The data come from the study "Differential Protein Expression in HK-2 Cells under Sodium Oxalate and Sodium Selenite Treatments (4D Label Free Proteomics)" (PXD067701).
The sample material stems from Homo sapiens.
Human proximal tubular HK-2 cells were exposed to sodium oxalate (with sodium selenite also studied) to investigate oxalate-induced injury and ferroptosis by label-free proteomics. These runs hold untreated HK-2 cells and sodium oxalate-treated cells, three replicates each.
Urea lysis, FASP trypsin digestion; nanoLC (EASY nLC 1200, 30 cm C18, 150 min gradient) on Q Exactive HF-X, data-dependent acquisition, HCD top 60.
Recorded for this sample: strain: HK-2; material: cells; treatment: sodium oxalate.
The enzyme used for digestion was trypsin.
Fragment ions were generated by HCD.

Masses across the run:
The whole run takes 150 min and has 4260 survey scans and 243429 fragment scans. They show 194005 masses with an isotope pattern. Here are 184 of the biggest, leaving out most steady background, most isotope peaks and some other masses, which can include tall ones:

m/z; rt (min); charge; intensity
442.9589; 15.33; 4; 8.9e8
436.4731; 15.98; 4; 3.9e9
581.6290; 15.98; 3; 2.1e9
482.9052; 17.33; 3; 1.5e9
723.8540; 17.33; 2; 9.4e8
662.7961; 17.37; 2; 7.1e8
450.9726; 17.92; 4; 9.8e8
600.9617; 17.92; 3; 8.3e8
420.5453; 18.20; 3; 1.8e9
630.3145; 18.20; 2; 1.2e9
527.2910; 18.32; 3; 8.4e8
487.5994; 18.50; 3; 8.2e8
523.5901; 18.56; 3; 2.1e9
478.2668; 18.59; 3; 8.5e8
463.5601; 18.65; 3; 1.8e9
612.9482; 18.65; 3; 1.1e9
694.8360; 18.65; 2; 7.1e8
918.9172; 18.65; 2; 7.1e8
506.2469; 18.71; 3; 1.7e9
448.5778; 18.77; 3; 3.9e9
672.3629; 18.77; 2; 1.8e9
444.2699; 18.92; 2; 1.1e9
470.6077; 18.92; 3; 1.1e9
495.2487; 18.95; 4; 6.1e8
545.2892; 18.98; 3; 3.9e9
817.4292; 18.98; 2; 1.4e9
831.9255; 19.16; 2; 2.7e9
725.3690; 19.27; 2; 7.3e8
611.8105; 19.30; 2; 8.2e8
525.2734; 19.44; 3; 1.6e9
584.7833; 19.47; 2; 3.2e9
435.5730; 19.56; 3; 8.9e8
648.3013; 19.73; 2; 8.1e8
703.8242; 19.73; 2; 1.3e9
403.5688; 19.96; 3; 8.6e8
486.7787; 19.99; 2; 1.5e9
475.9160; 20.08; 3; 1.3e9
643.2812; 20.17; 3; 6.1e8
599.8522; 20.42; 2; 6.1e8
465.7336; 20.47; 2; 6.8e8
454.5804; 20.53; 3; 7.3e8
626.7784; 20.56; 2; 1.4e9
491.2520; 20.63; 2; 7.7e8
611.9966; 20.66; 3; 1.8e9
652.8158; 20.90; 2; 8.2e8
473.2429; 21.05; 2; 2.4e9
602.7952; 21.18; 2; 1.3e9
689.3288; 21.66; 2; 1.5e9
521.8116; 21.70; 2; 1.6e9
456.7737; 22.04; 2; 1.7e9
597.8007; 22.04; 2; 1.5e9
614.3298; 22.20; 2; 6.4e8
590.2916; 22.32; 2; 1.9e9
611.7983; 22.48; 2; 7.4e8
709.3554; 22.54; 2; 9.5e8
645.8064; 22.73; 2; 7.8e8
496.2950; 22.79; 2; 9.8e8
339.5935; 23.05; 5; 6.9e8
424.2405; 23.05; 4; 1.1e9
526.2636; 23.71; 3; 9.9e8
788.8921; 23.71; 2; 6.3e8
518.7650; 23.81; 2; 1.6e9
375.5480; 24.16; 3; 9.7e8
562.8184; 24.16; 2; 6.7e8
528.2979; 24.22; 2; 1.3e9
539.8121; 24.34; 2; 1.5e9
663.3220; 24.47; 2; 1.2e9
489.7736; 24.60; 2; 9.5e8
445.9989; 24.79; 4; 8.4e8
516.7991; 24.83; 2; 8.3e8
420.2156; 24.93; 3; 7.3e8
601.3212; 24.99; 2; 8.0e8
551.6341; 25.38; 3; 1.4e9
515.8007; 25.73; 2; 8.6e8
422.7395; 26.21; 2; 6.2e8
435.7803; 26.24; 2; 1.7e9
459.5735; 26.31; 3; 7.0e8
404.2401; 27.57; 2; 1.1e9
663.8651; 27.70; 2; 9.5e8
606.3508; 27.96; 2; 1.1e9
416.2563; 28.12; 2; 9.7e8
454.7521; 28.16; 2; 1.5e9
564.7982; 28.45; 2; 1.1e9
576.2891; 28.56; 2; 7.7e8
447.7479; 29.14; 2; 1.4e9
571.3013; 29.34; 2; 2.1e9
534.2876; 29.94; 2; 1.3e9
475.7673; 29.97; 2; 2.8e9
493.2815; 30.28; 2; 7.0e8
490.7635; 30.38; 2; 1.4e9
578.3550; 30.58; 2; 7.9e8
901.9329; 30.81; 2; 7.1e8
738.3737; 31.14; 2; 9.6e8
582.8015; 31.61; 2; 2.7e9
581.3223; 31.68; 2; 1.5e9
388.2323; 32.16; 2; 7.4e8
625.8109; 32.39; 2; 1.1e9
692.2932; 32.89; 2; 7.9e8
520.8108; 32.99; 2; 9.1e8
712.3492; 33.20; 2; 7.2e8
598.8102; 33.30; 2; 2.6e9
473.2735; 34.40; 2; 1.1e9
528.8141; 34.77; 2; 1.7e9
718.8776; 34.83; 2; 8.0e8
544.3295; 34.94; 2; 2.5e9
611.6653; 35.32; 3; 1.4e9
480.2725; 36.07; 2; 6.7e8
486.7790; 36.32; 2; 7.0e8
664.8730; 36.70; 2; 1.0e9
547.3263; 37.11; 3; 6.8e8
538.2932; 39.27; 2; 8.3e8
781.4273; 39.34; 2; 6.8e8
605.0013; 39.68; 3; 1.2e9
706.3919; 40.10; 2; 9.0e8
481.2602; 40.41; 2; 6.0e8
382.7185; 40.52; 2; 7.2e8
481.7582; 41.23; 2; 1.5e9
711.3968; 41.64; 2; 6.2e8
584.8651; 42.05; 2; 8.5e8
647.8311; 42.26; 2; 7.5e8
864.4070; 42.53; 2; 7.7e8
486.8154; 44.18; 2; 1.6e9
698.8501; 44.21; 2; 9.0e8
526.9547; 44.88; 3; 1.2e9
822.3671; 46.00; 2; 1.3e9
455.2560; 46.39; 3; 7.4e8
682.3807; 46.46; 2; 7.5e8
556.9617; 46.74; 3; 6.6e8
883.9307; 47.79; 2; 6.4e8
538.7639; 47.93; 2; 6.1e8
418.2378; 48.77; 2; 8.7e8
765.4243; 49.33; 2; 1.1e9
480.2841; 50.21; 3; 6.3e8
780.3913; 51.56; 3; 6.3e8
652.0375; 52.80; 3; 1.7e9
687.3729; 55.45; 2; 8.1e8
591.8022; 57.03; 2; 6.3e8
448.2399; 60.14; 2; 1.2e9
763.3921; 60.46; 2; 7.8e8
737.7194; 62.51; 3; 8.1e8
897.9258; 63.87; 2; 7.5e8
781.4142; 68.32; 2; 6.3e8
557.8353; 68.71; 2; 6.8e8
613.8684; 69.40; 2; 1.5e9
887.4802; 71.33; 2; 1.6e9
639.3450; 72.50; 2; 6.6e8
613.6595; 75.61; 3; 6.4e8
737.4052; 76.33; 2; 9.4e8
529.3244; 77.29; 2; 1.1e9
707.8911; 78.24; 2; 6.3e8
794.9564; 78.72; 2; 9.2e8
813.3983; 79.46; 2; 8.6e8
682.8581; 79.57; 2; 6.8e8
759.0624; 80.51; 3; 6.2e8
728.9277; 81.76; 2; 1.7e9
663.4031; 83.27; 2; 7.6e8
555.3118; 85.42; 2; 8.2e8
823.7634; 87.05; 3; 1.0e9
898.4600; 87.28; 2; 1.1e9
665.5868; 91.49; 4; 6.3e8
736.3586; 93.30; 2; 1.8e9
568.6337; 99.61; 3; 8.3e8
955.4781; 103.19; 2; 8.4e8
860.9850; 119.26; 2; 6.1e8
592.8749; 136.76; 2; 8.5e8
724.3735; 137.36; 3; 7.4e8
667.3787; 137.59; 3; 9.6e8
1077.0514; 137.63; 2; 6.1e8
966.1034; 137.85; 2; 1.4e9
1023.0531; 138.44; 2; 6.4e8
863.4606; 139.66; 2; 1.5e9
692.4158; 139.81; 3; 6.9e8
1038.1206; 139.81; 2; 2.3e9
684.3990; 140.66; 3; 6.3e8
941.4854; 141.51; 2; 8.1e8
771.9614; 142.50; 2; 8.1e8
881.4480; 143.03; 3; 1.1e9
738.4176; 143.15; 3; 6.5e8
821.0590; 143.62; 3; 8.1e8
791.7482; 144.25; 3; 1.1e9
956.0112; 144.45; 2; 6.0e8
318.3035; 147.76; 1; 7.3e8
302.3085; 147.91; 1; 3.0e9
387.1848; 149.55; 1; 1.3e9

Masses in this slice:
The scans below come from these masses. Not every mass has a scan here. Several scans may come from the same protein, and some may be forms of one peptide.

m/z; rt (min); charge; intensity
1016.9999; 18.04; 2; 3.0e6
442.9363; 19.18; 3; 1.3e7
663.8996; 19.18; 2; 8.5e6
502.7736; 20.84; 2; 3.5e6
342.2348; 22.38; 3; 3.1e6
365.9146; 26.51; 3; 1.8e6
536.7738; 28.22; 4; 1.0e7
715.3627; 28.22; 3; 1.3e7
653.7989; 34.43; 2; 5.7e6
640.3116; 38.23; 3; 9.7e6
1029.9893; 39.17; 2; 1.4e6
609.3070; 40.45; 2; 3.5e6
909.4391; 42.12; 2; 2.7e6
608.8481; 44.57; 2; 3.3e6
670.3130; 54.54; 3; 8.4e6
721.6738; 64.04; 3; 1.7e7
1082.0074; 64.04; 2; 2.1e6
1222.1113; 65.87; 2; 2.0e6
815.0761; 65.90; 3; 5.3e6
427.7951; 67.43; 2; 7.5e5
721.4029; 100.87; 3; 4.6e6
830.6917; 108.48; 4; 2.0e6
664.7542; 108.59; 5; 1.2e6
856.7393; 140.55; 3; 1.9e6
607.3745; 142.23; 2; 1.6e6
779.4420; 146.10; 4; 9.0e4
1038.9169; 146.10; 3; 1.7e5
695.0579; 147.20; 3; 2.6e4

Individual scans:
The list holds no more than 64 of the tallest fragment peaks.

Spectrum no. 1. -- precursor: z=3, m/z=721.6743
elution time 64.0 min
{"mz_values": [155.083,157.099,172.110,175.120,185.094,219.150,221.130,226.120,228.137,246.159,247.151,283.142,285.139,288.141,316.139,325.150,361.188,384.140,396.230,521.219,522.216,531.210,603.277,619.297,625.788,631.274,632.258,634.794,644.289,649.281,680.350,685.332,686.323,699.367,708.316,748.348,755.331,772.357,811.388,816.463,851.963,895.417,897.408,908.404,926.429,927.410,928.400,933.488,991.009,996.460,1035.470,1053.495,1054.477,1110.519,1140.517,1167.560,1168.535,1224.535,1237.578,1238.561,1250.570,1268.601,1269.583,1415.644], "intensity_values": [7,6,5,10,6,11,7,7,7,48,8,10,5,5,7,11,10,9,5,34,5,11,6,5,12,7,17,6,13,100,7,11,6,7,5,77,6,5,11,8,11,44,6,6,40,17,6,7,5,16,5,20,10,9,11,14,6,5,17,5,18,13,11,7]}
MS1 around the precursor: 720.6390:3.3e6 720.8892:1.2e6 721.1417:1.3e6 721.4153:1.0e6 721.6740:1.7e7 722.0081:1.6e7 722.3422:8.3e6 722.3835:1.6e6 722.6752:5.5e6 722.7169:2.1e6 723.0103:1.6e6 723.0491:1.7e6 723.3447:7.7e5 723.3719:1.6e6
Ranking:
#1 GPQLFHMDPSGTFVQC[+57.0215]DAR, 99%
Protein: Proteasome subunit alpha type-5 (PSMA5, P28066)
Annotated peaks: 155.083 b2, 157.099 internal PS-CO, 175.120 y1, 185.094 internal PS, 226.120 internal PQ, 228.137 internal VQ, 246.159 y2, 283.142 b3, 285.139 internal FH, 316.139 y5-H2O^2+, 361.188 y3, 384.140 internal HMD, 396.230 b4, 521.219 y4, 531.210 internal FHMD, 619.297 y11^2+, 625.788 b12-H2O^2+, 631.274 y5-H2O, 632.258 y5-NH3, 634.794 b12^2+, 649.281 y5, 680.350 b6, 708.316 b13^2+, 748.348 y6, 811.388 b7, 895.417 y7, 908.404 b8-H2O, 926.429 b8, 996.460 y8, 1035.470 y9-H2O, 1053.495 y9, 1110.519 b10, 1140.517 y10, 1237.578 y11, 1250.570 b12-H2O, 1268.601 b12, 1415.644 b13

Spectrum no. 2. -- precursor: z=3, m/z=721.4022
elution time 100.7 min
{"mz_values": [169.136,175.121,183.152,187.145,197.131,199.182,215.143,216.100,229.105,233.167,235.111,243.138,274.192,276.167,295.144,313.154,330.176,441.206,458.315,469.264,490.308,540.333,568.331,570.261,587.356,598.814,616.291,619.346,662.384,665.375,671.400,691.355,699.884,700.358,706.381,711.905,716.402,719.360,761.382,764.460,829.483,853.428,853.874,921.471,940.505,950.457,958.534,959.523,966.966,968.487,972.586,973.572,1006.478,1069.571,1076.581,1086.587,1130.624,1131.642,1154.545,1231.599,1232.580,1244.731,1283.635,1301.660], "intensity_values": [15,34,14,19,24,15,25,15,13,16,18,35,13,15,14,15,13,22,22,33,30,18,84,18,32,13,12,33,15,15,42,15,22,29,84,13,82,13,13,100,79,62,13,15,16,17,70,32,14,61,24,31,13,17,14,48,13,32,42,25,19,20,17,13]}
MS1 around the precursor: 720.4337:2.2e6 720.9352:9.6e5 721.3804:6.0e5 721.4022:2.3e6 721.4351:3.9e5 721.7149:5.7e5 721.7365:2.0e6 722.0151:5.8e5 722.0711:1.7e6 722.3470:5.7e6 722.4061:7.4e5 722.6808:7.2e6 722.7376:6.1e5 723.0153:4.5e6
Ranking:
#1 FIAHVPVPSQQEIEEALVR, 99%
Protein: Pre-mRNA-splicing factor ISY1 homolog (ISY1, Q9ULR0)
Annotated peaks: 169.136 internal VP-CO, 175.121 y1, 197.131 internal VP, 215.143 internal EI-CO, 216.100 internal SQ, 233.167 a2, 243.138 internal EI, 274.192 y2, 295.144 internal PSQ-H2O, 313.154 internal PSQ, 458.315 y4, 469.264 b4, 540.333 a5, 568.331 b5, 570.261 internal PSQQE, 587.356 y5, 598.814 y10-H2O^2+, 665.375 b6, 691.355 y12-NH3^2+, 699.884 y12^2+, 716.402 y6, 764.460 b7, 829.483 y7, 940.505 y8-H2O, 958.534 y8, 1069.571 y9-NH3, 1076.581 b10, 1086.587 y9, 1301.660 y11

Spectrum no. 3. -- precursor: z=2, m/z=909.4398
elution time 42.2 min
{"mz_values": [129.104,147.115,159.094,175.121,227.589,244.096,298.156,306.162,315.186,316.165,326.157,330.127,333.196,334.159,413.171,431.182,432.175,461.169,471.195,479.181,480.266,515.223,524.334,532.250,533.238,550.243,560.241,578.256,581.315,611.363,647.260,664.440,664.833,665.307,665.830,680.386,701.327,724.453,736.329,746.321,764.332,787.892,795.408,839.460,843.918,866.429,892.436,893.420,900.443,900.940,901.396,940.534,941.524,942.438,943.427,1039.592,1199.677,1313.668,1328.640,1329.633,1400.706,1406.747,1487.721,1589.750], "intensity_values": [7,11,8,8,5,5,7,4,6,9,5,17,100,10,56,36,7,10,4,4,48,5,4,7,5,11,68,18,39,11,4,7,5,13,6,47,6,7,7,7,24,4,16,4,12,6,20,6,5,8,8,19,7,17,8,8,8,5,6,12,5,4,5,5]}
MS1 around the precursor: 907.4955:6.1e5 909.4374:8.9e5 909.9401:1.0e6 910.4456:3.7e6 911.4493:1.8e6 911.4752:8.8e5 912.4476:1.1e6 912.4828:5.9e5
Ranking:
#1 DGASSSNC[+57.0215]VTDISHLVR, 90%
Protein: Nuclear autoantigenic sperm protein (NASP, P49321)
Annotated peaks: 175.121 y1, 244.096 b3, 524.334 y4, 611.363 y5, 724.453 y6, 764.332 b15-NH3^2+, 787.892 y14^2+, 839.460 y7, 900.443 precursor-H2O^2+, 900.940 precursor-H2O^2+ isotope, 940.534 y8, 1039.592 y9, 1313.668 y11, 1400.706 y12, 1487.721 y13

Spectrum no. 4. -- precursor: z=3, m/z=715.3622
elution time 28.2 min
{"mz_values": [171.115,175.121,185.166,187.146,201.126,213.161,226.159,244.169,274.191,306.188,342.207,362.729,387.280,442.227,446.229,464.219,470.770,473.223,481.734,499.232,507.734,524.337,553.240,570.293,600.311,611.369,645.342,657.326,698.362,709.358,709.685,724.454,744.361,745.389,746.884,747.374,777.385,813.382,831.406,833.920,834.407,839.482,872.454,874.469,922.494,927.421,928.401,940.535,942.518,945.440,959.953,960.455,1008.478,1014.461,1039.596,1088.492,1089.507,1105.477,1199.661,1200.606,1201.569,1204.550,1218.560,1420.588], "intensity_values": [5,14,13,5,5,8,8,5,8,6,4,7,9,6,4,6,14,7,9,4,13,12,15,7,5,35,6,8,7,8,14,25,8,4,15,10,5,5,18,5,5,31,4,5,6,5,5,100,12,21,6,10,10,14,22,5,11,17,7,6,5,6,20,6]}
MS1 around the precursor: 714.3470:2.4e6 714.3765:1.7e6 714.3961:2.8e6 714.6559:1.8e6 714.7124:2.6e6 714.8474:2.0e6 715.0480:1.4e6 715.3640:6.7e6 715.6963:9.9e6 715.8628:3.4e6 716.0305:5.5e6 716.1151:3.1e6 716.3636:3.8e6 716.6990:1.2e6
Compared with scan 3, the neutral mass is about 326.20 Da heavier. Shared peaks include that scan's y1, y4, y5, y6, y8 and y9. Shifted by that mass: that scan's b3 to 570.293 (b6 here).
Ranking:
#1 KPTDGASSSNC[+57.0215]VTDISHLVR, 99%
Protein: Nuclear autoantigenic sperm protein (NASP, P49321)
Annotated peaks: 175.121 y1, 185.166 internal LV-CO, 201.126 internal VT, 213.161 internal LV, 226.159 b2, 274.191 y2, 306.188 y5^2+, 362.729 y6^2+, 387.280 y3, 442.227 b4, 464.219 b10-H2O^2+, 470.770 y8^2+, 473.223 b10^2+, 524.337 y4, 553.240 b11^2+, 570.293 b6, 600.311 y10^2+, 611.369 y5, 657.326 b7, 709.358 precursor-H2O^3+, 709.685 precursor-NH3^3+, 724.454 y6, 744.361 b8, 813.382 b9-H2O, 831.406 b9, 839.482 y7, 927.421 b10-H2O, 928.401 b10-NH3, 940.535 y8, 945.440 b10, 959.953 y18^2+, 960.455 y18^2+ isotope, 1008.478 y19^2+, 1039.596 y9, 1105.477 b11, 1204.550 b12

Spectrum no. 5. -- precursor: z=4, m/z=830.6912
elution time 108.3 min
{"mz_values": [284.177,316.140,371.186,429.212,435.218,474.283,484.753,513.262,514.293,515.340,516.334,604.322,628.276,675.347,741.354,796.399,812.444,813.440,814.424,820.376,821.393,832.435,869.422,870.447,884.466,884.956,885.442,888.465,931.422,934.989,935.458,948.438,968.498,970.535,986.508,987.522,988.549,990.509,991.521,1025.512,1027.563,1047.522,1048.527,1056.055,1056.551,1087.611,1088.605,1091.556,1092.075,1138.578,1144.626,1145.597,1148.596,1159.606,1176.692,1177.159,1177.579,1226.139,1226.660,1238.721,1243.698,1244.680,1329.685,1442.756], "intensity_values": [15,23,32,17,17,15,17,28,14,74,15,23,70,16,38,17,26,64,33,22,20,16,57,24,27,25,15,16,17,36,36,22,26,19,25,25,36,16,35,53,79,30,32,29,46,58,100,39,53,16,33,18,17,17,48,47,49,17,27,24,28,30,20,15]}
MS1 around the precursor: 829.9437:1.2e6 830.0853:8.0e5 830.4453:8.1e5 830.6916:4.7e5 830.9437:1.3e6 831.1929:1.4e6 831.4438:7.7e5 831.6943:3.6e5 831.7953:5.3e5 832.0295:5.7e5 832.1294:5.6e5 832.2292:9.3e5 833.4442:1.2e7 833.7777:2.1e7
Ranking:
#1 HTSTSNIQVGLAELTSVSNHVSSPFELSIHK, 90%
Protein: Leucine zipper protein 1 (LUZP1, Q86V48)
Annotated peaks: 284.177 y2, 371.186 b7^2+, 435.218 b8^2+, 484.753 b9^2+, 513.262 b10^2+, 628.276 b6, 741.354 b7, 832.435 y15-NH3^2+, 869.422 b8, 884.466 y16^2+, 934.989 y17^2+, 968.498 b9, 970.535 y8, 991.521 y18^2+, 1025.512 b10, 1047.522 y19-NH3^2+, 1056.055 y19^2+, 1056.551 y19^2+ isotope, 1091.556 y20^2+, 1138.578 b11, 1144.626 y10, 1226.139 y23^2+, 1226.660 y11-NH3, 1243.698 y11

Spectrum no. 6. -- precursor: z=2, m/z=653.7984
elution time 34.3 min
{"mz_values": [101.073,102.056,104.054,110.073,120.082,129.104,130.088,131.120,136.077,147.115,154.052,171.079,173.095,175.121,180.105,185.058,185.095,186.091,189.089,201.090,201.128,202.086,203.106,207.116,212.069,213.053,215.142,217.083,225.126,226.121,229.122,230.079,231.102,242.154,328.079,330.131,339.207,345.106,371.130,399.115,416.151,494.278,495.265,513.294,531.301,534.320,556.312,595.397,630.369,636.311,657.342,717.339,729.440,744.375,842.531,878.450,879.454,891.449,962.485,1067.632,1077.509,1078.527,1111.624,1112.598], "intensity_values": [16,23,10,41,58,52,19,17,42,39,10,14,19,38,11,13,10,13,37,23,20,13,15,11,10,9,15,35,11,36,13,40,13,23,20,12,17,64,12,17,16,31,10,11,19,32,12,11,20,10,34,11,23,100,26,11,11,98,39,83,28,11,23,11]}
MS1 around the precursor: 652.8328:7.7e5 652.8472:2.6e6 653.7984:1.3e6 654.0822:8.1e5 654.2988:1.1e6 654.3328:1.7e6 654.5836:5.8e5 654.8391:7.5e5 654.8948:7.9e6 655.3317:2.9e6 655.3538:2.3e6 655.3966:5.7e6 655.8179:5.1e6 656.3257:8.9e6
Ranking:
#1 DNDAFSYGYVR, 99%
Protein: Zinc transporter 7 (SLC30A7, Q8NEW0)
Annotated peaks: 120.082 immonium F, 136.077 immonium Y, 175.121 y1, 202.086 a2, 212.069 b2-H2O, 213.053 b2-NH3, 230.079 b2, 328.079 b3-NH3, 345.106 b3, 399.115 b4-NH3, 416.151 b4, 494.278 y4, 657.342 y5, 744.375 y6, 891.449 y7, 962.485 y8, 1077.509 y9

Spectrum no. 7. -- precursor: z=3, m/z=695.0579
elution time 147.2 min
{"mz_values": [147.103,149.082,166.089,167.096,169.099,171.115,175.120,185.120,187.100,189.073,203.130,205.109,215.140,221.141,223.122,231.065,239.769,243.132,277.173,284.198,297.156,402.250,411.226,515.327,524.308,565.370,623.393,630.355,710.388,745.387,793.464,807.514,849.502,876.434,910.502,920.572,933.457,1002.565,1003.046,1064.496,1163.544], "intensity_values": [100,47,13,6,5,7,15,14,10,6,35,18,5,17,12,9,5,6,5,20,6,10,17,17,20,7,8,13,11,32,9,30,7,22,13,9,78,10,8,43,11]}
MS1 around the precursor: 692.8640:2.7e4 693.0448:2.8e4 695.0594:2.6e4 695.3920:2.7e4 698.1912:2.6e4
Ranking:
#1 LGILPALEIVMGMDDLQVR, 99%
Protein: Serine/threonine-protein phosphatase 4 regulatory subunit 3B (PPP4R3B, Q5MIZ7)
Annotated peaks: 171.115 b2, 175.120 y1, 284.198 b3, 402.250 y3, 411.226 internal PALE, 515.327 y4, 524.308 internal PALEI, 565.370 b6, 630.355 y5, 745.387 y6, 876.434 y7, 920.572 b9, 933.457 y8, 1064.496 y9, 1163.544 y10

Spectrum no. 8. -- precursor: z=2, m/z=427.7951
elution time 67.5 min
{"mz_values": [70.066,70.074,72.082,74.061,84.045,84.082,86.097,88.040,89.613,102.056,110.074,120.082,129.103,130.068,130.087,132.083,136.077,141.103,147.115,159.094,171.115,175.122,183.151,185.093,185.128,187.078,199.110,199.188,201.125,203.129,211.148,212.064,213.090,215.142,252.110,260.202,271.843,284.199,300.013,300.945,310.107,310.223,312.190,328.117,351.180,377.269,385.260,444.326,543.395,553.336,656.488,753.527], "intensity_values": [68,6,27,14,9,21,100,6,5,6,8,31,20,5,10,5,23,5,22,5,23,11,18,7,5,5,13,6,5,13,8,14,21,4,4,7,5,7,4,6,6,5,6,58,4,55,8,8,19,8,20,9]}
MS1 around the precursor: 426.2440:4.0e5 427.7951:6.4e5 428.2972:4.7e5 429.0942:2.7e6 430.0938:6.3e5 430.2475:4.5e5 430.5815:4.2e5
Ranking:
#1 TPLVALLK, 99%
Protein: HEAT repeat-containing protein 3 (HEATR3, Q7Z4Q2)
Annotated peaks: 70.066 immonium P, 72.082 immonium V, 74.061 a1, 84.082 immonium K-NH3, 86.097 immonium L/I, 129.103 y1-H2O, 130.087 y1-NH3, 147.115 y1, 171.115 a2, 183.151 internal PL-CO, 199.110 b2, 211.148 internal PL, 260.202 y2, 284.199 a3, 312.190 b3, 377.269 y7^2+, 444.326 y4, 543.395 y5, 656.488 y6, 753.527 y7

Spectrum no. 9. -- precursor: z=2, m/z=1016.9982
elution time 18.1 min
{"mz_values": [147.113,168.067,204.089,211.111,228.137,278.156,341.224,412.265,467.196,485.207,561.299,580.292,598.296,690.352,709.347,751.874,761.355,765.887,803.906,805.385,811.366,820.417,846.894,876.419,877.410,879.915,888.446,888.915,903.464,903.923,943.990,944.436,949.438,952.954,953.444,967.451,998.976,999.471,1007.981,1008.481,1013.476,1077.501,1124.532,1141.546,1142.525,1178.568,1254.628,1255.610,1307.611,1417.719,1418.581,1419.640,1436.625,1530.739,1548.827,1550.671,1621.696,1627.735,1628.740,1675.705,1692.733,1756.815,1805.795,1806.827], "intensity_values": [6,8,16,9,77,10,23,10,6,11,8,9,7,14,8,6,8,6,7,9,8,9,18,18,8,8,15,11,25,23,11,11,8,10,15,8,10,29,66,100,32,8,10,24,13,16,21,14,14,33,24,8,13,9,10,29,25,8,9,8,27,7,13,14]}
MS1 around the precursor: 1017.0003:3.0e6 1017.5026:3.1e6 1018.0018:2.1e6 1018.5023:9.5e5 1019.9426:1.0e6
Ranking:
#1 VQIAANEETQEREEQMK, 99%
Protein: Nuclear autoantigenic sperm protein (NASP, P49321)
Annotated peaks: 147.113 y1, 211.111 b2-NH3, 228.137 b2, 278.156 y2, 341.224 b3, 709.347 b7-NH3, 805.385 b14-H2O^2+, 811.366 y13^2+, 846.894 y14^2+, 949.438 y7, 967.451 y16^2+, 1007.981 precursor-H2O^2+, 1008.481 precursor-NH3^2+, 1077.501 y8, 1178.568 y9, 1307.611 y10, 1436.625 y11, 1550.671 y12, 1621.696 y13, 1627.735 b14, 1628.740 b14 isotope, 1675.705 y14-NH3, 1692.733 y14

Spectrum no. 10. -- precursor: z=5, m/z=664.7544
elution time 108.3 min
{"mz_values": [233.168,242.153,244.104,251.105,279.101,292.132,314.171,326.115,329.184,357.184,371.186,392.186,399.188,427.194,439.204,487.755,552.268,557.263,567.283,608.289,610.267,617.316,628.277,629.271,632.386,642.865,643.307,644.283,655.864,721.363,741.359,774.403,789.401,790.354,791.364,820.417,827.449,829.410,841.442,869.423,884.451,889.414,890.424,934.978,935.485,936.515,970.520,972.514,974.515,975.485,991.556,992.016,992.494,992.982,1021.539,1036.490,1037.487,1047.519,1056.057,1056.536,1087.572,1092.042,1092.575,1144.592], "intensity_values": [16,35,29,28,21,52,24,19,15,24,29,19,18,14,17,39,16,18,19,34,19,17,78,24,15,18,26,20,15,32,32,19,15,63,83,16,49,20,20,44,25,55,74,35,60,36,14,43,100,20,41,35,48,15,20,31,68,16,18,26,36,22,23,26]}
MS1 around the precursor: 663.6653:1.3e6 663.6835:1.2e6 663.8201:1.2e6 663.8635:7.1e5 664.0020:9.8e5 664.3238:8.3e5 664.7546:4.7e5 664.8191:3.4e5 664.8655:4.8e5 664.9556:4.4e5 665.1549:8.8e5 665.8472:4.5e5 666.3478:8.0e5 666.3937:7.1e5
The same neutral mass as scan 5, in a different charge state and at about the same time. Recurring here: scan 5's b6, b7, b7^2+, b8, y8, y16^2+, y17^2+ and y19^2+.
Ranking:
#1 HTSTSNIQVGLAELTSVSNHVSSPFELSIHK, 90%
Protein: Leucine zipper protein 1 (LUZP1, Q86V48)
Annotated peaks: 371.186 b7^2+, 427.194 b4, 610.267 b6-H2O, 628.277 b6, 741.359 b7, 820.417 b16^2+, 869.423 b8, 884.451 y16^2+, 934.978 y17^2+, 935.485 y17^2+ isotope, 970.520 y8, 1047.519 y19-NH3^2+, 1056.057 y19^2+, 1144.592 y10

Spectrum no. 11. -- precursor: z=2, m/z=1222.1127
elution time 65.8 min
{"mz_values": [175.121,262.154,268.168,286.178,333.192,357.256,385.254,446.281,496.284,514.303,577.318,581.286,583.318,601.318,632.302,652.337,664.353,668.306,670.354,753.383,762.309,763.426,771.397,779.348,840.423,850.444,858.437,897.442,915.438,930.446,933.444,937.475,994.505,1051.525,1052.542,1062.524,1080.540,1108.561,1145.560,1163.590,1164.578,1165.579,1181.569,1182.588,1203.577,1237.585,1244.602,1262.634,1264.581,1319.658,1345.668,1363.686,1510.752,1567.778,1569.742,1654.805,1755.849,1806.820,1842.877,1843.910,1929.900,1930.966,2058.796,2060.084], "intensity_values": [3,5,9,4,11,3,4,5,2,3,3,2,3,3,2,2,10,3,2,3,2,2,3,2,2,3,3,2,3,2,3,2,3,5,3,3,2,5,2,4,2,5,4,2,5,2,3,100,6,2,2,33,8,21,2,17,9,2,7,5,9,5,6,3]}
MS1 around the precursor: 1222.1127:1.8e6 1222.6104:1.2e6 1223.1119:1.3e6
Ranking:
#1 ATLVESSTSGFTPGGGGSSVSMIASR, 99%
Protein: Nuclear autoantigenic sperm protein (NASP, P49321)
Annotated peaks: 175.121 y1, 262.154 y2, 268.168 b3-H2O, 286.178 b3, 333.192 y3, 357.256 a4, 385.254 b4, 446.281 y4, 496.284 b5-H2O, 514.303 b5, 577.318 y5, 583.318 b6-H2O, 601.318 b6, 664.353 y6, 670.354 b7-H2O, 763.426 y7, 771.397 b8-H2O, 850.444 y8, 858.437 b9-H2O, 915.438 b10-H2O, 933.444 b10, 937.475 y9, 994.505 y10, 1051.525 y11, 1052.542 a11, 1062.524 b11-H2O, 1080.540 b11, 1108.561 y12, 1163.590 b12-H2O, 1165.579 y13, 1181.569 b12, 1244.602 y14-H2O, 1262.634 y14, 1345.668 y15-H2O, 1363.686 y15, 1510.752 y16, 1567.778 y17, 1654.805 y18, 1755.849 y19, 1842.877 y20, 1929.900 y21

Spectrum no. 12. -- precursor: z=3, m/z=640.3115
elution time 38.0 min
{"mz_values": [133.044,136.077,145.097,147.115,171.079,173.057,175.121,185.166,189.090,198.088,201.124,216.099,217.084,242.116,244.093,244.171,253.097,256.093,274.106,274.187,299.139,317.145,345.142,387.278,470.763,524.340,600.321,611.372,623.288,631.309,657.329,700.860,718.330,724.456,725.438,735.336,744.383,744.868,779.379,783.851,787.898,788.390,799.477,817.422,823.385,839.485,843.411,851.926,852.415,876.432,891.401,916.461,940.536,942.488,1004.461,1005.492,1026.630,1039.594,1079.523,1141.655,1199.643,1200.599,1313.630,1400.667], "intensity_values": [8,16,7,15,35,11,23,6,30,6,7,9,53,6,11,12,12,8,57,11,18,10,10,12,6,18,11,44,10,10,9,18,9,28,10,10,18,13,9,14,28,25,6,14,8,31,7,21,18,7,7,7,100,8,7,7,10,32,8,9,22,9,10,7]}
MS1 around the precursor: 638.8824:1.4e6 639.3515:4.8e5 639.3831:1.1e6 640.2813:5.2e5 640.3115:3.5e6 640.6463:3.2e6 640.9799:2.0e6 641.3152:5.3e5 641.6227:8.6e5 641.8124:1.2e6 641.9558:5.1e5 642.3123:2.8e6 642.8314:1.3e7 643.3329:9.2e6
Relative to scan 3, the neutral mass is about 101.05 Da heavier. Shared peaks include that scan's y1, y4, y5, y6, y8, y9 and y14^2+. Shifted by that mass: scan 3's b3 to 345.142 (b4 here).
Ranking:
#1 TDGASSSNC[+57.0215]VTDISHLVR, 99%
Protein: Nuclear autoantigenic sperm protein (NASP, P49321)
Annotated peaks: 133.044 immonium C(cam), 173.057 internal DG, 175.121 y1, 189.090 a2, 198.088 internal GAS-H2O, 201.124 internal VT, 216.099 internal GAS, 217.084 b2, 256.093 b3-H2O, 274.106 b3, 274.187 y2, 345.142 b4, 387.278 y3, 470.763 y8^2+, 524.340 y4, 600.321 y10^2+, 611.372 y5, 657.329 y11^2+, 700.860 y12^2+, 724.456 y6, 744.383 y13^2+, 779.379 y14-NH3^2+, 787.898 y14^2+, 823.385 b16^2+, 839.485 y7, 843.411 y16-NH3^2+, 851.926 y16^2+, 940.536 y8, 1039.594 y9, 1199.643 y10

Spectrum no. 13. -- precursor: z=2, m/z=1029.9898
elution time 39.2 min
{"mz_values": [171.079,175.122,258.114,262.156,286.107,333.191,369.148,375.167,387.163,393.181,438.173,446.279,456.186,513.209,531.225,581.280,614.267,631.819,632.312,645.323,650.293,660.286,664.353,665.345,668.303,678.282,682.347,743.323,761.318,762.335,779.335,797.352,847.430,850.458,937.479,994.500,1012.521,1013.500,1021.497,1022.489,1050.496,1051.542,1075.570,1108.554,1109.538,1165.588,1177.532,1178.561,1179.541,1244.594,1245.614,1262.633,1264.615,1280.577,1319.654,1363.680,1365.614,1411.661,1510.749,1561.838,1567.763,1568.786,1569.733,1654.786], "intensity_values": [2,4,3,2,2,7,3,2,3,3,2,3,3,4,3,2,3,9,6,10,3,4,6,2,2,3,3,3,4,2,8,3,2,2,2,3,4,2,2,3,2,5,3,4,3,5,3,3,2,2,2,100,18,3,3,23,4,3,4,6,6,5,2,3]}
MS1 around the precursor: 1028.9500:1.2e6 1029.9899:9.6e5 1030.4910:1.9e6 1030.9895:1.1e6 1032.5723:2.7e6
Relative to scan 11, this peptide measures about 384.25 Da lighter. Recurring here: scan 11's y11, y12, y13, y14, y15, y16, y17 and y18.
Ranking:
#1 ESSTSGFTPGGGGSSVSMIASR, 99%
Protein: Nuclear autoantigenic sperm protein (NASP, P49321)
Annotated peaks: 175.122 y1, 262.156 y2, 286.107 b3-H2O, 333.191 y3, 387.163 b4-H2O, 393.181 internal TSGF, 446.279 y4, 631.819 y14^2+, 664.353 y6, 678.282 b7-H2O, 682.347 y15^2+, 779.335 b8-H2O, 797.352 b8, 850.458 y8, 937.479 y9, 994.500 y10, 1051.542 y11, 1108.554 y12, 1165.588 y13, 1244.594 y14-H2O, 1245.614 y14-NH3, 1262.633 y14, 1363.680 y15, 1510.749 y16, 1567.763 y17, 1654.786 y18

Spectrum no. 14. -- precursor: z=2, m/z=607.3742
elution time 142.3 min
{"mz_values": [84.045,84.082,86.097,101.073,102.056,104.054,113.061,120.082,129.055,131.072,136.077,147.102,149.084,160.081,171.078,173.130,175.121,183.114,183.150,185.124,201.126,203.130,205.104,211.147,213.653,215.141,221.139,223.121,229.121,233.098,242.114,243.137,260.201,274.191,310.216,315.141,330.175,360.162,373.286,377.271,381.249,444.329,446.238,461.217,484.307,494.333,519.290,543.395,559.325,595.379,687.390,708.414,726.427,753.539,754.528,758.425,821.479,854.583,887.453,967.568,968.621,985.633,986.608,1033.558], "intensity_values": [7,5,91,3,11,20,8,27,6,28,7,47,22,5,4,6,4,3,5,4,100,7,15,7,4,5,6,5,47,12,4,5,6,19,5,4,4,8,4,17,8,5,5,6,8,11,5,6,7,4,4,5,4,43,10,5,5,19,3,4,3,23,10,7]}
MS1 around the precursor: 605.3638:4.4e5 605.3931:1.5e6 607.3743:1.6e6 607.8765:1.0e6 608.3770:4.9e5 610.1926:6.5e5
Relative to scan 8, the neutral mass is about 359.16 Da heavier. Recurring here: scan 8's y2, y4, y5, y7 and y7^2+.
Ranking:
#1 DIMTPLVALLK, 99%
Protein: HEAT repeat-containing protein 3 (HEATR3, Q7Z4Q2)
Annotated peaks: 84.082 immonium K-NH3, 86.097 immonium L/I, 104.054 immonium M, 183.150 internal PL-CO, 201.126 a2, 205.104 internal MT-CO, 211.147 internal PL, 229.121 b2, 233.098 internal MT, 260.201 y2, 310.216 internal PLV, 360.162 b3, 373.286 y3, 377.271 y7^2+, 444.329 y4, 461.217 b4, 484.307 y9-H2O^2+, 543.395 y5, 753.539 y7, 854.583 y8, 985.633 y9

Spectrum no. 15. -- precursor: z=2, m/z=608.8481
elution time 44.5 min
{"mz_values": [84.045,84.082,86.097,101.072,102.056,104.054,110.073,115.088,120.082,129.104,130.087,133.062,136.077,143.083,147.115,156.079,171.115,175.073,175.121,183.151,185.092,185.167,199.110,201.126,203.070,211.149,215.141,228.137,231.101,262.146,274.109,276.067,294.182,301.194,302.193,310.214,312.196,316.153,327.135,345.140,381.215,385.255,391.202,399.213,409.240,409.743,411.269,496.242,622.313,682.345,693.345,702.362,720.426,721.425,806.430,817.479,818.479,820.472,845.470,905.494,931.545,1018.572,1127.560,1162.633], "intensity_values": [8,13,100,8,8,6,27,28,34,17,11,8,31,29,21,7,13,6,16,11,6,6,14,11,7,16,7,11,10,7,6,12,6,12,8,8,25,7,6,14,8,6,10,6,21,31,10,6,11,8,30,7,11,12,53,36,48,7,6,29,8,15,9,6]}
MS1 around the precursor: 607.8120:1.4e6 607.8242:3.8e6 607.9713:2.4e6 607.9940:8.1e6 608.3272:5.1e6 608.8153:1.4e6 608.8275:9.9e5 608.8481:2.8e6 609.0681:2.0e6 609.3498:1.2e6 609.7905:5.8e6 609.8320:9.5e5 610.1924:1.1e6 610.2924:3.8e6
Ranking:
#1 TPLVLATQMSR, 99%
Protein: Uveal autoantigen with coiled-coil domains and ankyrin repeats (UACA, Q9BZF9)
Annotated peaks: 84.045 immonium Q-NH3, 86.097 immonium L/I, 101.072 immonium Q, 104.054 immonium M, 171.115 a2, 175.121 y1, 199.110 b2, 294.182 b3-H2O, 310.214 internal PLV, 312.196 b3, 411.269 b4, 622.313 y5, 693.345 y6, 806.430 y7, 905.494 y8, 1018.572 y9

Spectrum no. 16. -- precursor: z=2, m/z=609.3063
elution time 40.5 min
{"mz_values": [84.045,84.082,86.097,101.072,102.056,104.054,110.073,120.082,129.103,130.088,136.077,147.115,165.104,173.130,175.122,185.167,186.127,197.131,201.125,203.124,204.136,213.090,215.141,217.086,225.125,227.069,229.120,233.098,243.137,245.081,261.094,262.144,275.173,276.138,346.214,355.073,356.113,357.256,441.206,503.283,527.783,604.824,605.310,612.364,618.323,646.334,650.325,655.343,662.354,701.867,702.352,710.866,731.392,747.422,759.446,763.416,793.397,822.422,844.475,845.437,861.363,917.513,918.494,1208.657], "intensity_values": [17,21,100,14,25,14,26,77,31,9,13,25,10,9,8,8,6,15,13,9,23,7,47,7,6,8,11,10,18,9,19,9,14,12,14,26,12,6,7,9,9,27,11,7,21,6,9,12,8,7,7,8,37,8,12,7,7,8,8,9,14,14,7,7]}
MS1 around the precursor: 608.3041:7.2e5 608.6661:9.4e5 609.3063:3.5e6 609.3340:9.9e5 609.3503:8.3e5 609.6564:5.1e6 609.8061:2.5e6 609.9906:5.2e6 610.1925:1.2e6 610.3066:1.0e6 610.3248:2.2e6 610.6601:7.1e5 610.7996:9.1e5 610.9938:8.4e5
Ranking:
#1 EDELLDLQDK, 99%
Protein: Leucine zipper protein 1 (LUZP1, Q86V48)
Annotated peaks: 84.045 immonium E-H2O, 84.082 immonium K-NH3, 86.097 immonium L/I, 101.072 immonium Q, 102.056 a1, 129.103 y1-H2O, 130.088 y1-NH3, 147.115 y1, 217.086 a2, 227.069 b2-H2O, 245.081 b2, 262.144 y2, 356.113 b3-H2O, 503.283 y4, 618.323 y5, 731.392 y6, 844.475 y7

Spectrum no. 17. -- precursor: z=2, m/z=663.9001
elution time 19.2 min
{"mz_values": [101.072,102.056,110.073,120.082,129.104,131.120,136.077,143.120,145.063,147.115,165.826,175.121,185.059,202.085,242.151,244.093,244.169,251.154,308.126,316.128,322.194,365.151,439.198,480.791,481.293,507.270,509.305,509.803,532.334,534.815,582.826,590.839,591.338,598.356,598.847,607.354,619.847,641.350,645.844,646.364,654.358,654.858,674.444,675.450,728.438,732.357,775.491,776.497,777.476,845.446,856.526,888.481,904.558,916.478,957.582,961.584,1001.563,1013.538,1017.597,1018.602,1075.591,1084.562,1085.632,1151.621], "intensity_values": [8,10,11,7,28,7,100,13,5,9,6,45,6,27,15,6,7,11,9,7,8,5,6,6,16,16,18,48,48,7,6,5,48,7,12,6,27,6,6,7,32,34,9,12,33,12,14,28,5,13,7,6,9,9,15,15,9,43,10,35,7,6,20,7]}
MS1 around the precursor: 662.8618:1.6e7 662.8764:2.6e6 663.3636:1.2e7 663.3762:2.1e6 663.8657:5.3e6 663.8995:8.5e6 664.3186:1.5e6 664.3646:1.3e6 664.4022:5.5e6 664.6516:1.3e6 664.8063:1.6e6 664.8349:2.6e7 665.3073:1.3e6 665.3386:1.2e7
Ranking:
#1 IQQTKPLTLER, 90%
Protein: Cleavage and polyadenylation specificity factor subunit 5 (NUDT21, O43809)
Annotated peaks: 101.072 immonium Q, 102.056 immonium E, 175.121 y1, 242.151 b2, 534.815 y9-NH3^2+, 598.356 y10-H2O^2+, 598.847 y10-NH3^2+, 607.354 y10^2+, 728.438 y6, 856.526 y7, 957.582 y8, 1085.632 y9

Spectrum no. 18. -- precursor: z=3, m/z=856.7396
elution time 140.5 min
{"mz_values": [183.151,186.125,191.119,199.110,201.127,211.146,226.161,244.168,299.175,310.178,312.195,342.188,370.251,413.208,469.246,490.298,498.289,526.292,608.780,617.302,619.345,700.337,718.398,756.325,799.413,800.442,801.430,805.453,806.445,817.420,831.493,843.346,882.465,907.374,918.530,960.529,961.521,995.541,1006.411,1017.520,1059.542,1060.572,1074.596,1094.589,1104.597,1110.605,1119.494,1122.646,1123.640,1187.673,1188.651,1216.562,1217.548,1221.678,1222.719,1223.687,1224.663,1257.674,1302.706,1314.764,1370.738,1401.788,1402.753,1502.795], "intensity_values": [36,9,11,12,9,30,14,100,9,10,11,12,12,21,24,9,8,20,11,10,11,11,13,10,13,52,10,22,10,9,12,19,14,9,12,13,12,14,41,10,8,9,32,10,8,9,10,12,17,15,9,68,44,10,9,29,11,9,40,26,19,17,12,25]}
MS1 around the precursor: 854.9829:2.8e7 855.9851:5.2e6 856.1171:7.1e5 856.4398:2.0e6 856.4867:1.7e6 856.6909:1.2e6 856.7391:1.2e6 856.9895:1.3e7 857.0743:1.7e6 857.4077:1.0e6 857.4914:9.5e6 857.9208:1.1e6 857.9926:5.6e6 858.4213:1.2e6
Ranking: unknown

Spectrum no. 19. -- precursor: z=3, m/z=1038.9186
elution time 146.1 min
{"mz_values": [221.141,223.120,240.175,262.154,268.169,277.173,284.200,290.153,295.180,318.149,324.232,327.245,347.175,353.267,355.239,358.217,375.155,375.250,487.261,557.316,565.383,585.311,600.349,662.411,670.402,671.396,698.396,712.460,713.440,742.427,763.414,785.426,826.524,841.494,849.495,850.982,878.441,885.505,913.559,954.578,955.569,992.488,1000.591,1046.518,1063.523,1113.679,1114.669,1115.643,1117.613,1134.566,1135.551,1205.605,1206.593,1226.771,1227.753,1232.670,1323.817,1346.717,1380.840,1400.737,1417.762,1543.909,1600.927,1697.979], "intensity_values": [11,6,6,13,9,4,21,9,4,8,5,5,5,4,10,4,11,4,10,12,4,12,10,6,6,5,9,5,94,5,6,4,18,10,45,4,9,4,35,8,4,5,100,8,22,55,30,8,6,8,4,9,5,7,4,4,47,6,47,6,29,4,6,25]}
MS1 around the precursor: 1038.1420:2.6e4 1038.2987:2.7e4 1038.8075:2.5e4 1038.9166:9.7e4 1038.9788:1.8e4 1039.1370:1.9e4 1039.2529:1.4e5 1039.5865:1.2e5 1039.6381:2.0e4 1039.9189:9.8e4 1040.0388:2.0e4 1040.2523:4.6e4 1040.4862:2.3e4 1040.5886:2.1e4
Ranking:
#1 LVAAPLFELYDNAPGYGPIISSLPQLLSR, 99%
Protein: Cleavage and polyadenylation specificity factor subunit 5 (NUDT21, O43809)
Annotated peaks: 262.154 y2, 268.169 internal GPI, 284.200 b3, 318.149 internal PGY, 324.232 internal PII, 327.245 a4, 355.239 b4, 358.217 y3-NH3, 487.261 internal PLFE, 565.383 b6, 585.311 internal PGYGPI, 600.349 internal PLFEL, 662.411 y12^2+, 713.440 y6, 763.414 internal PLFELY, 826.524 y7, 841.494 b8, 849.495 y16^2+, 913.559 y8, 954.578 b9, 1000.591 y9, 1113.679 y10, 1226.771 y11, 1232.670 b11, 1323.817 y12, 1346.717 b12, 1380.840 y13, 1400.737 b13-NH3, 1417.762 b13, 1543.909 y14, 1600.927 y15, 1697.979 y16

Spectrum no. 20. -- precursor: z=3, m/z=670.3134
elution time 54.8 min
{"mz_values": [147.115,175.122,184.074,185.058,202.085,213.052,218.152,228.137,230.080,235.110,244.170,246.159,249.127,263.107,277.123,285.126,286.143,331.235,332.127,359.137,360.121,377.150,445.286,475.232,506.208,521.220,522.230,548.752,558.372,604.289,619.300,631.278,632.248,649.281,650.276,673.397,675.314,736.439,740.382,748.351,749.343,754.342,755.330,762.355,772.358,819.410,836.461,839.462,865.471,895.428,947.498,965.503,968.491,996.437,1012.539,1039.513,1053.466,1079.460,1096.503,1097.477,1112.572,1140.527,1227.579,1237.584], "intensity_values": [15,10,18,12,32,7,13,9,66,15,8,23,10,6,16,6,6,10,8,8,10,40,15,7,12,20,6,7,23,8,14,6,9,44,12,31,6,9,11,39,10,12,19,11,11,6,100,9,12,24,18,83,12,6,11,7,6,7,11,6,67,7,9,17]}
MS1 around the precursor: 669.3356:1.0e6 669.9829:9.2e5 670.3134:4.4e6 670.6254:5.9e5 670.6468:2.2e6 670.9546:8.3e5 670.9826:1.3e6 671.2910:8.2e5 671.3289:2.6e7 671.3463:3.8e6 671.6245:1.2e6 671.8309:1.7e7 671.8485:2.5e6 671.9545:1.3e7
Relative to scan 1, this peptide measures about 154.08 Da lighter. Shared peaks include that scan's y2, y4, y5, y6, y7, y10, y11 and y11^2+. Moved by the same mass: scan 1's b8 to 772.358 (b6 here).
Ranking:
#1 QLFHMDPSGTFVQC[+57.0215]DAR, 99%
Protein: Proteasome subunit alpha type-5 (PSMA5, P28066)
Annotated peaks: 175.122 y1, 246.159 y2, 521.220 y4, 548.752 b10-H2O^2+, 619.300 y11^2+, 631.278 y5-H2O, 632.248 y5-NH3, 649.281 y5, 748.351 y6, 754.342 b6-H2O, 755.330 b6-NH3, 772.358 b6, 895.428 y7, 996.437 b9-NH3, 1096.503 b10-H2O, 1097.477 b10-NH3, 1140.527 y10, 1237.584 y11

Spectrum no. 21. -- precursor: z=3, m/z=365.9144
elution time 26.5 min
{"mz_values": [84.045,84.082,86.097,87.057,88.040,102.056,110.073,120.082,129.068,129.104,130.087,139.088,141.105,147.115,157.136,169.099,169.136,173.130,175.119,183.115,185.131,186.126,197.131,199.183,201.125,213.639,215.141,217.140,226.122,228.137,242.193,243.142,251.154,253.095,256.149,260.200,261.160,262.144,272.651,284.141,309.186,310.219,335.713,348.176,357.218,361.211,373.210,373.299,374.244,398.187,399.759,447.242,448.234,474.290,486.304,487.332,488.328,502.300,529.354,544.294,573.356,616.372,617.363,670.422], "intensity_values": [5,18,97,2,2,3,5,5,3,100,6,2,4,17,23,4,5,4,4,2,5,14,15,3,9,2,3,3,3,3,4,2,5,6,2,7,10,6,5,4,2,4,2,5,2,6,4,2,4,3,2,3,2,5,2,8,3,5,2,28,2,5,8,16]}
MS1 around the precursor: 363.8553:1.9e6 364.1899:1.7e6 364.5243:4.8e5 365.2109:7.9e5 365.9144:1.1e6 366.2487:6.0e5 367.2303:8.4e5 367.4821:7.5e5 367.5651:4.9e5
Ranking:
#1 AIIKPVIVDK, 99%
Protein: Leucine zipper protein 1 (LUZP1, Q86V48)
Annotated peaks: 84.082 immonium K-NH3, 86.097 immonium L/I, 88.040 immonium D, 129.104 y1-H2O, 130.087 y1-NH3, 147.115 y1, 157.136 a2, 185.131 b2, 262.144 y2, 335.713 y6^2+, 361.211 y3, 399.759 y7^2+, 474.290 y4, 573.356 y5, 670.422 y6

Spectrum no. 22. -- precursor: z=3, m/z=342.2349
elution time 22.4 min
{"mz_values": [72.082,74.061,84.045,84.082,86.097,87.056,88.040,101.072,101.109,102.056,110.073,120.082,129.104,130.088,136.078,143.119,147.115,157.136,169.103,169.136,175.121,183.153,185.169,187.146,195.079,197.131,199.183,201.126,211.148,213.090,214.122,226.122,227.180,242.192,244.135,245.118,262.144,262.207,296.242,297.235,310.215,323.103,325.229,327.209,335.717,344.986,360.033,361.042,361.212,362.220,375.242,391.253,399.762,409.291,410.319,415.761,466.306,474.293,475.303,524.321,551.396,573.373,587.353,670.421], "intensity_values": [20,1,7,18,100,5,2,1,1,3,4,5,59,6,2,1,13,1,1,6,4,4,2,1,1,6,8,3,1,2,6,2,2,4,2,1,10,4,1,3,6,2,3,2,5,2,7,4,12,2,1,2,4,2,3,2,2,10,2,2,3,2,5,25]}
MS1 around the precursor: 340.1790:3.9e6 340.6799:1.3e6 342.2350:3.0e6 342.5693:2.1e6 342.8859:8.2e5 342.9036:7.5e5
Compared with scan 21, the neutral mass is about 71.04 Da lighter. Recurring here: scan 21's y1, y2, y3, y4, y6, y6^2+ and y7^2+.
Ranking:
#1 IIKPVIVDK, 99%
Protein: Leucine zipper protein 1 (LUZP1, Q86V48)
Annotated peaks: 72.082 immonium V, 74.061 y1^2+, 84.082 immonium K-NH3, 86.097 immonium L/I, 88.040 immonium D, 101.109 immonium K, 129.104 y1-H2O, 130.088 y1-NH3, 147.115 y1, 169.136 b3-H2O^2+, 197.131 internal PV, 199.183 a2, 227.180 b2, 244.135 y2-H2O, 245.118 y2-NH3, 262.144 y2, 310.215 internal PVI, 325.229 internal KPV, 335.717 y6^2+, 361.212 y3, 391.253 y7-NH3^2+, 399.762 y7^2+, 474.293 y4, 551.396 b5, 573.373 y5, 670.421 y6

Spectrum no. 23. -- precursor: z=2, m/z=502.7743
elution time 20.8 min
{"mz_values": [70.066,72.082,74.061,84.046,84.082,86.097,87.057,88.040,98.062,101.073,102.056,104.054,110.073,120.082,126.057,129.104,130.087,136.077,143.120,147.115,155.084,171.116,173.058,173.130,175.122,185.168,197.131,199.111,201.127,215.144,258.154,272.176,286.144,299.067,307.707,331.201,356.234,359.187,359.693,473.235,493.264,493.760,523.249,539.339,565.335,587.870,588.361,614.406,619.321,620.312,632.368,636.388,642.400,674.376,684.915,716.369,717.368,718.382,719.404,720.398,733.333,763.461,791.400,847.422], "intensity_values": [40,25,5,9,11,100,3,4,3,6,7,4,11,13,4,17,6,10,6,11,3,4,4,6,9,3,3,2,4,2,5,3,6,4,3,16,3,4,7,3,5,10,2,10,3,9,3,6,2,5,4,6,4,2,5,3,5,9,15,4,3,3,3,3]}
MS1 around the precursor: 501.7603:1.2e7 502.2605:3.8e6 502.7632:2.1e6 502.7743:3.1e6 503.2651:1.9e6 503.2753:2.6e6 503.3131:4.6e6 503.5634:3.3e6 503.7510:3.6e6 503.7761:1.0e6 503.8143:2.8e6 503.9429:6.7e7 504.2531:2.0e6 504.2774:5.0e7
Ranking:
#1 DGISSTLPSK, 98%
Protein: Leucine zipper protein 1 (LUZP1, Q86V48)
Annotated peaks: 70.066 immonium P, 74.061 immonium T, 84.082 immonium K-NH3, 86.097 immonium L/I, 88.040 a1, 129.104 y1-H2O, 130.087 y1-NH3, 143.120 internal GI-CO, 147.115 y1, 171.116 internal GI, 173.058 b2, 173.130 internal IS-CO, 197.131 internal TL-H2O, 201.127 internal IS, 215.144 internal TL, 286.144 b3, 331.201 y3, 632.368 y6, 719.404 y7

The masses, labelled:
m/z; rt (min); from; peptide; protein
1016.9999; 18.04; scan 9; VQIAANEETQEREEQMK; NASP
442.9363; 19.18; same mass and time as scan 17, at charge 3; IQQTKPLTLER; NUDT21
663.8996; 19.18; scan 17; IQQTKPLTLER; NUDT21
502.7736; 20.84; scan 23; DGISSTLPSK; LUZP1
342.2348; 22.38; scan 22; IIKPVIVDK; LUZP1
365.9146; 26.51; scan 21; AIIKPVIVDK; LUZP1
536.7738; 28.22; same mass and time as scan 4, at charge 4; KPTDGASSSNC[+57.0215]VTDISHLVR; NASP
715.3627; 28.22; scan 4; KPTDGASSSNC[+57.0215]VTDISHLVR; NASP
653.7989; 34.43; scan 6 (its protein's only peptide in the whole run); DNDAFSYGYVR; SLC30A7 (rests on one peptide)
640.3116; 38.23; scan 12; TDGASSSNC[+57.0215]VTDISHLVR; NASP
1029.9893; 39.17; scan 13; ESSTSGFTPGGGGSSVSMIASR; NASP
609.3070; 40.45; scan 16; EDELLDLQDK; LUZP1
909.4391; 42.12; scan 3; DGASSSNC[+57.0215]VTDISHLVR; NASP
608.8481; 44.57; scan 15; TPLVLATQMSR; UACA
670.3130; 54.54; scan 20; QLFHMDPSGTFVQC[+57.0215]DAR; PSMA5
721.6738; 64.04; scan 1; GPQLFHMDPSGTFVQC[+57.0215]DAR; PSMA5
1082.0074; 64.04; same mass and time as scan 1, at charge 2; GPQLFHMDPSGTFVQC[+57.0215]DAR; PSMA5
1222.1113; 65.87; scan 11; ATLVESSTSGFTPGGGGSSVSMIASR; NASP
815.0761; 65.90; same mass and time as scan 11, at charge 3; ATLVESSTSGFTPGGGGSSVSMIASR; NASP
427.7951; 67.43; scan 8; TPLVALLK; HEATR3
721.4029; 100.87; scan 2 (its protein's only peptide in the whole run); FIAHVPVPSQQEIEEALVR; ISY1 (rests on one peptide)
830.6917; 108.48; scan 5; HTSTSNIQVGLAELTSVSNHVSSPFELSIHK; LUZP1
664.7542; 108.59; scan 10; HTSTSNIQVGLAELTSVSNHVSSPFELSIHK; LUZP1
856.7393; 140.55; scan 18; unassigned; -
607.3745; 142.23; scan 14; DIMTPLVALLK; HEATR3
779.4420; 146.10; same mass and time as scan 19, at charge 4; LVAAPLFELYDNAPGYGPIISSLPQLLSR; NUDT21
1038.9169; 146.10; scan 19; LVAAPLFELYDNAPGYGPIISSLPQLLSR; NUDT21
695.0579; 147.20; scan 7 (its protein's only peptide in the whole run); LGILPALEIVMGMDDLQVR; PPP4R3B (rests on one peptide)

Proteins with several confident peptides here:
- Scans 1 and 20: 2 peptides of Proteasome subunit alpha type-5 (PSMA5, P28066). These scans cover residues 150-168 of its 241 residues.
- Scans 3, 4, 9, 11, 12 and 13: 6 peptides of Nuclear autoantigenic sperm protein (NASP, P49321). These scans cover residues 456-472 and 672-717 of its 788 residues.
- Scans 5, 10, 16, 21, 22 and 23: 5 peptides of Leucine zipper protein 1 (LUZP1, Q86V48). These scans cover residues 41-50, 244-253, 754-763 and 818-848 of its 1076 residues.
- Scans 8 and 14: 2 peptides of HEAT repeat-containing protein 3 (HEATR3, Q7Z4Q2). These scans cover residues 122-132 of its 680 residues.
- Scans 17 and 19: 2 peptides of Cleavage and polyadenylation specificity factor subunit 5 (NUDT21, O43809). These scans cover residues 25-35 and 193-221 of its 227 residues.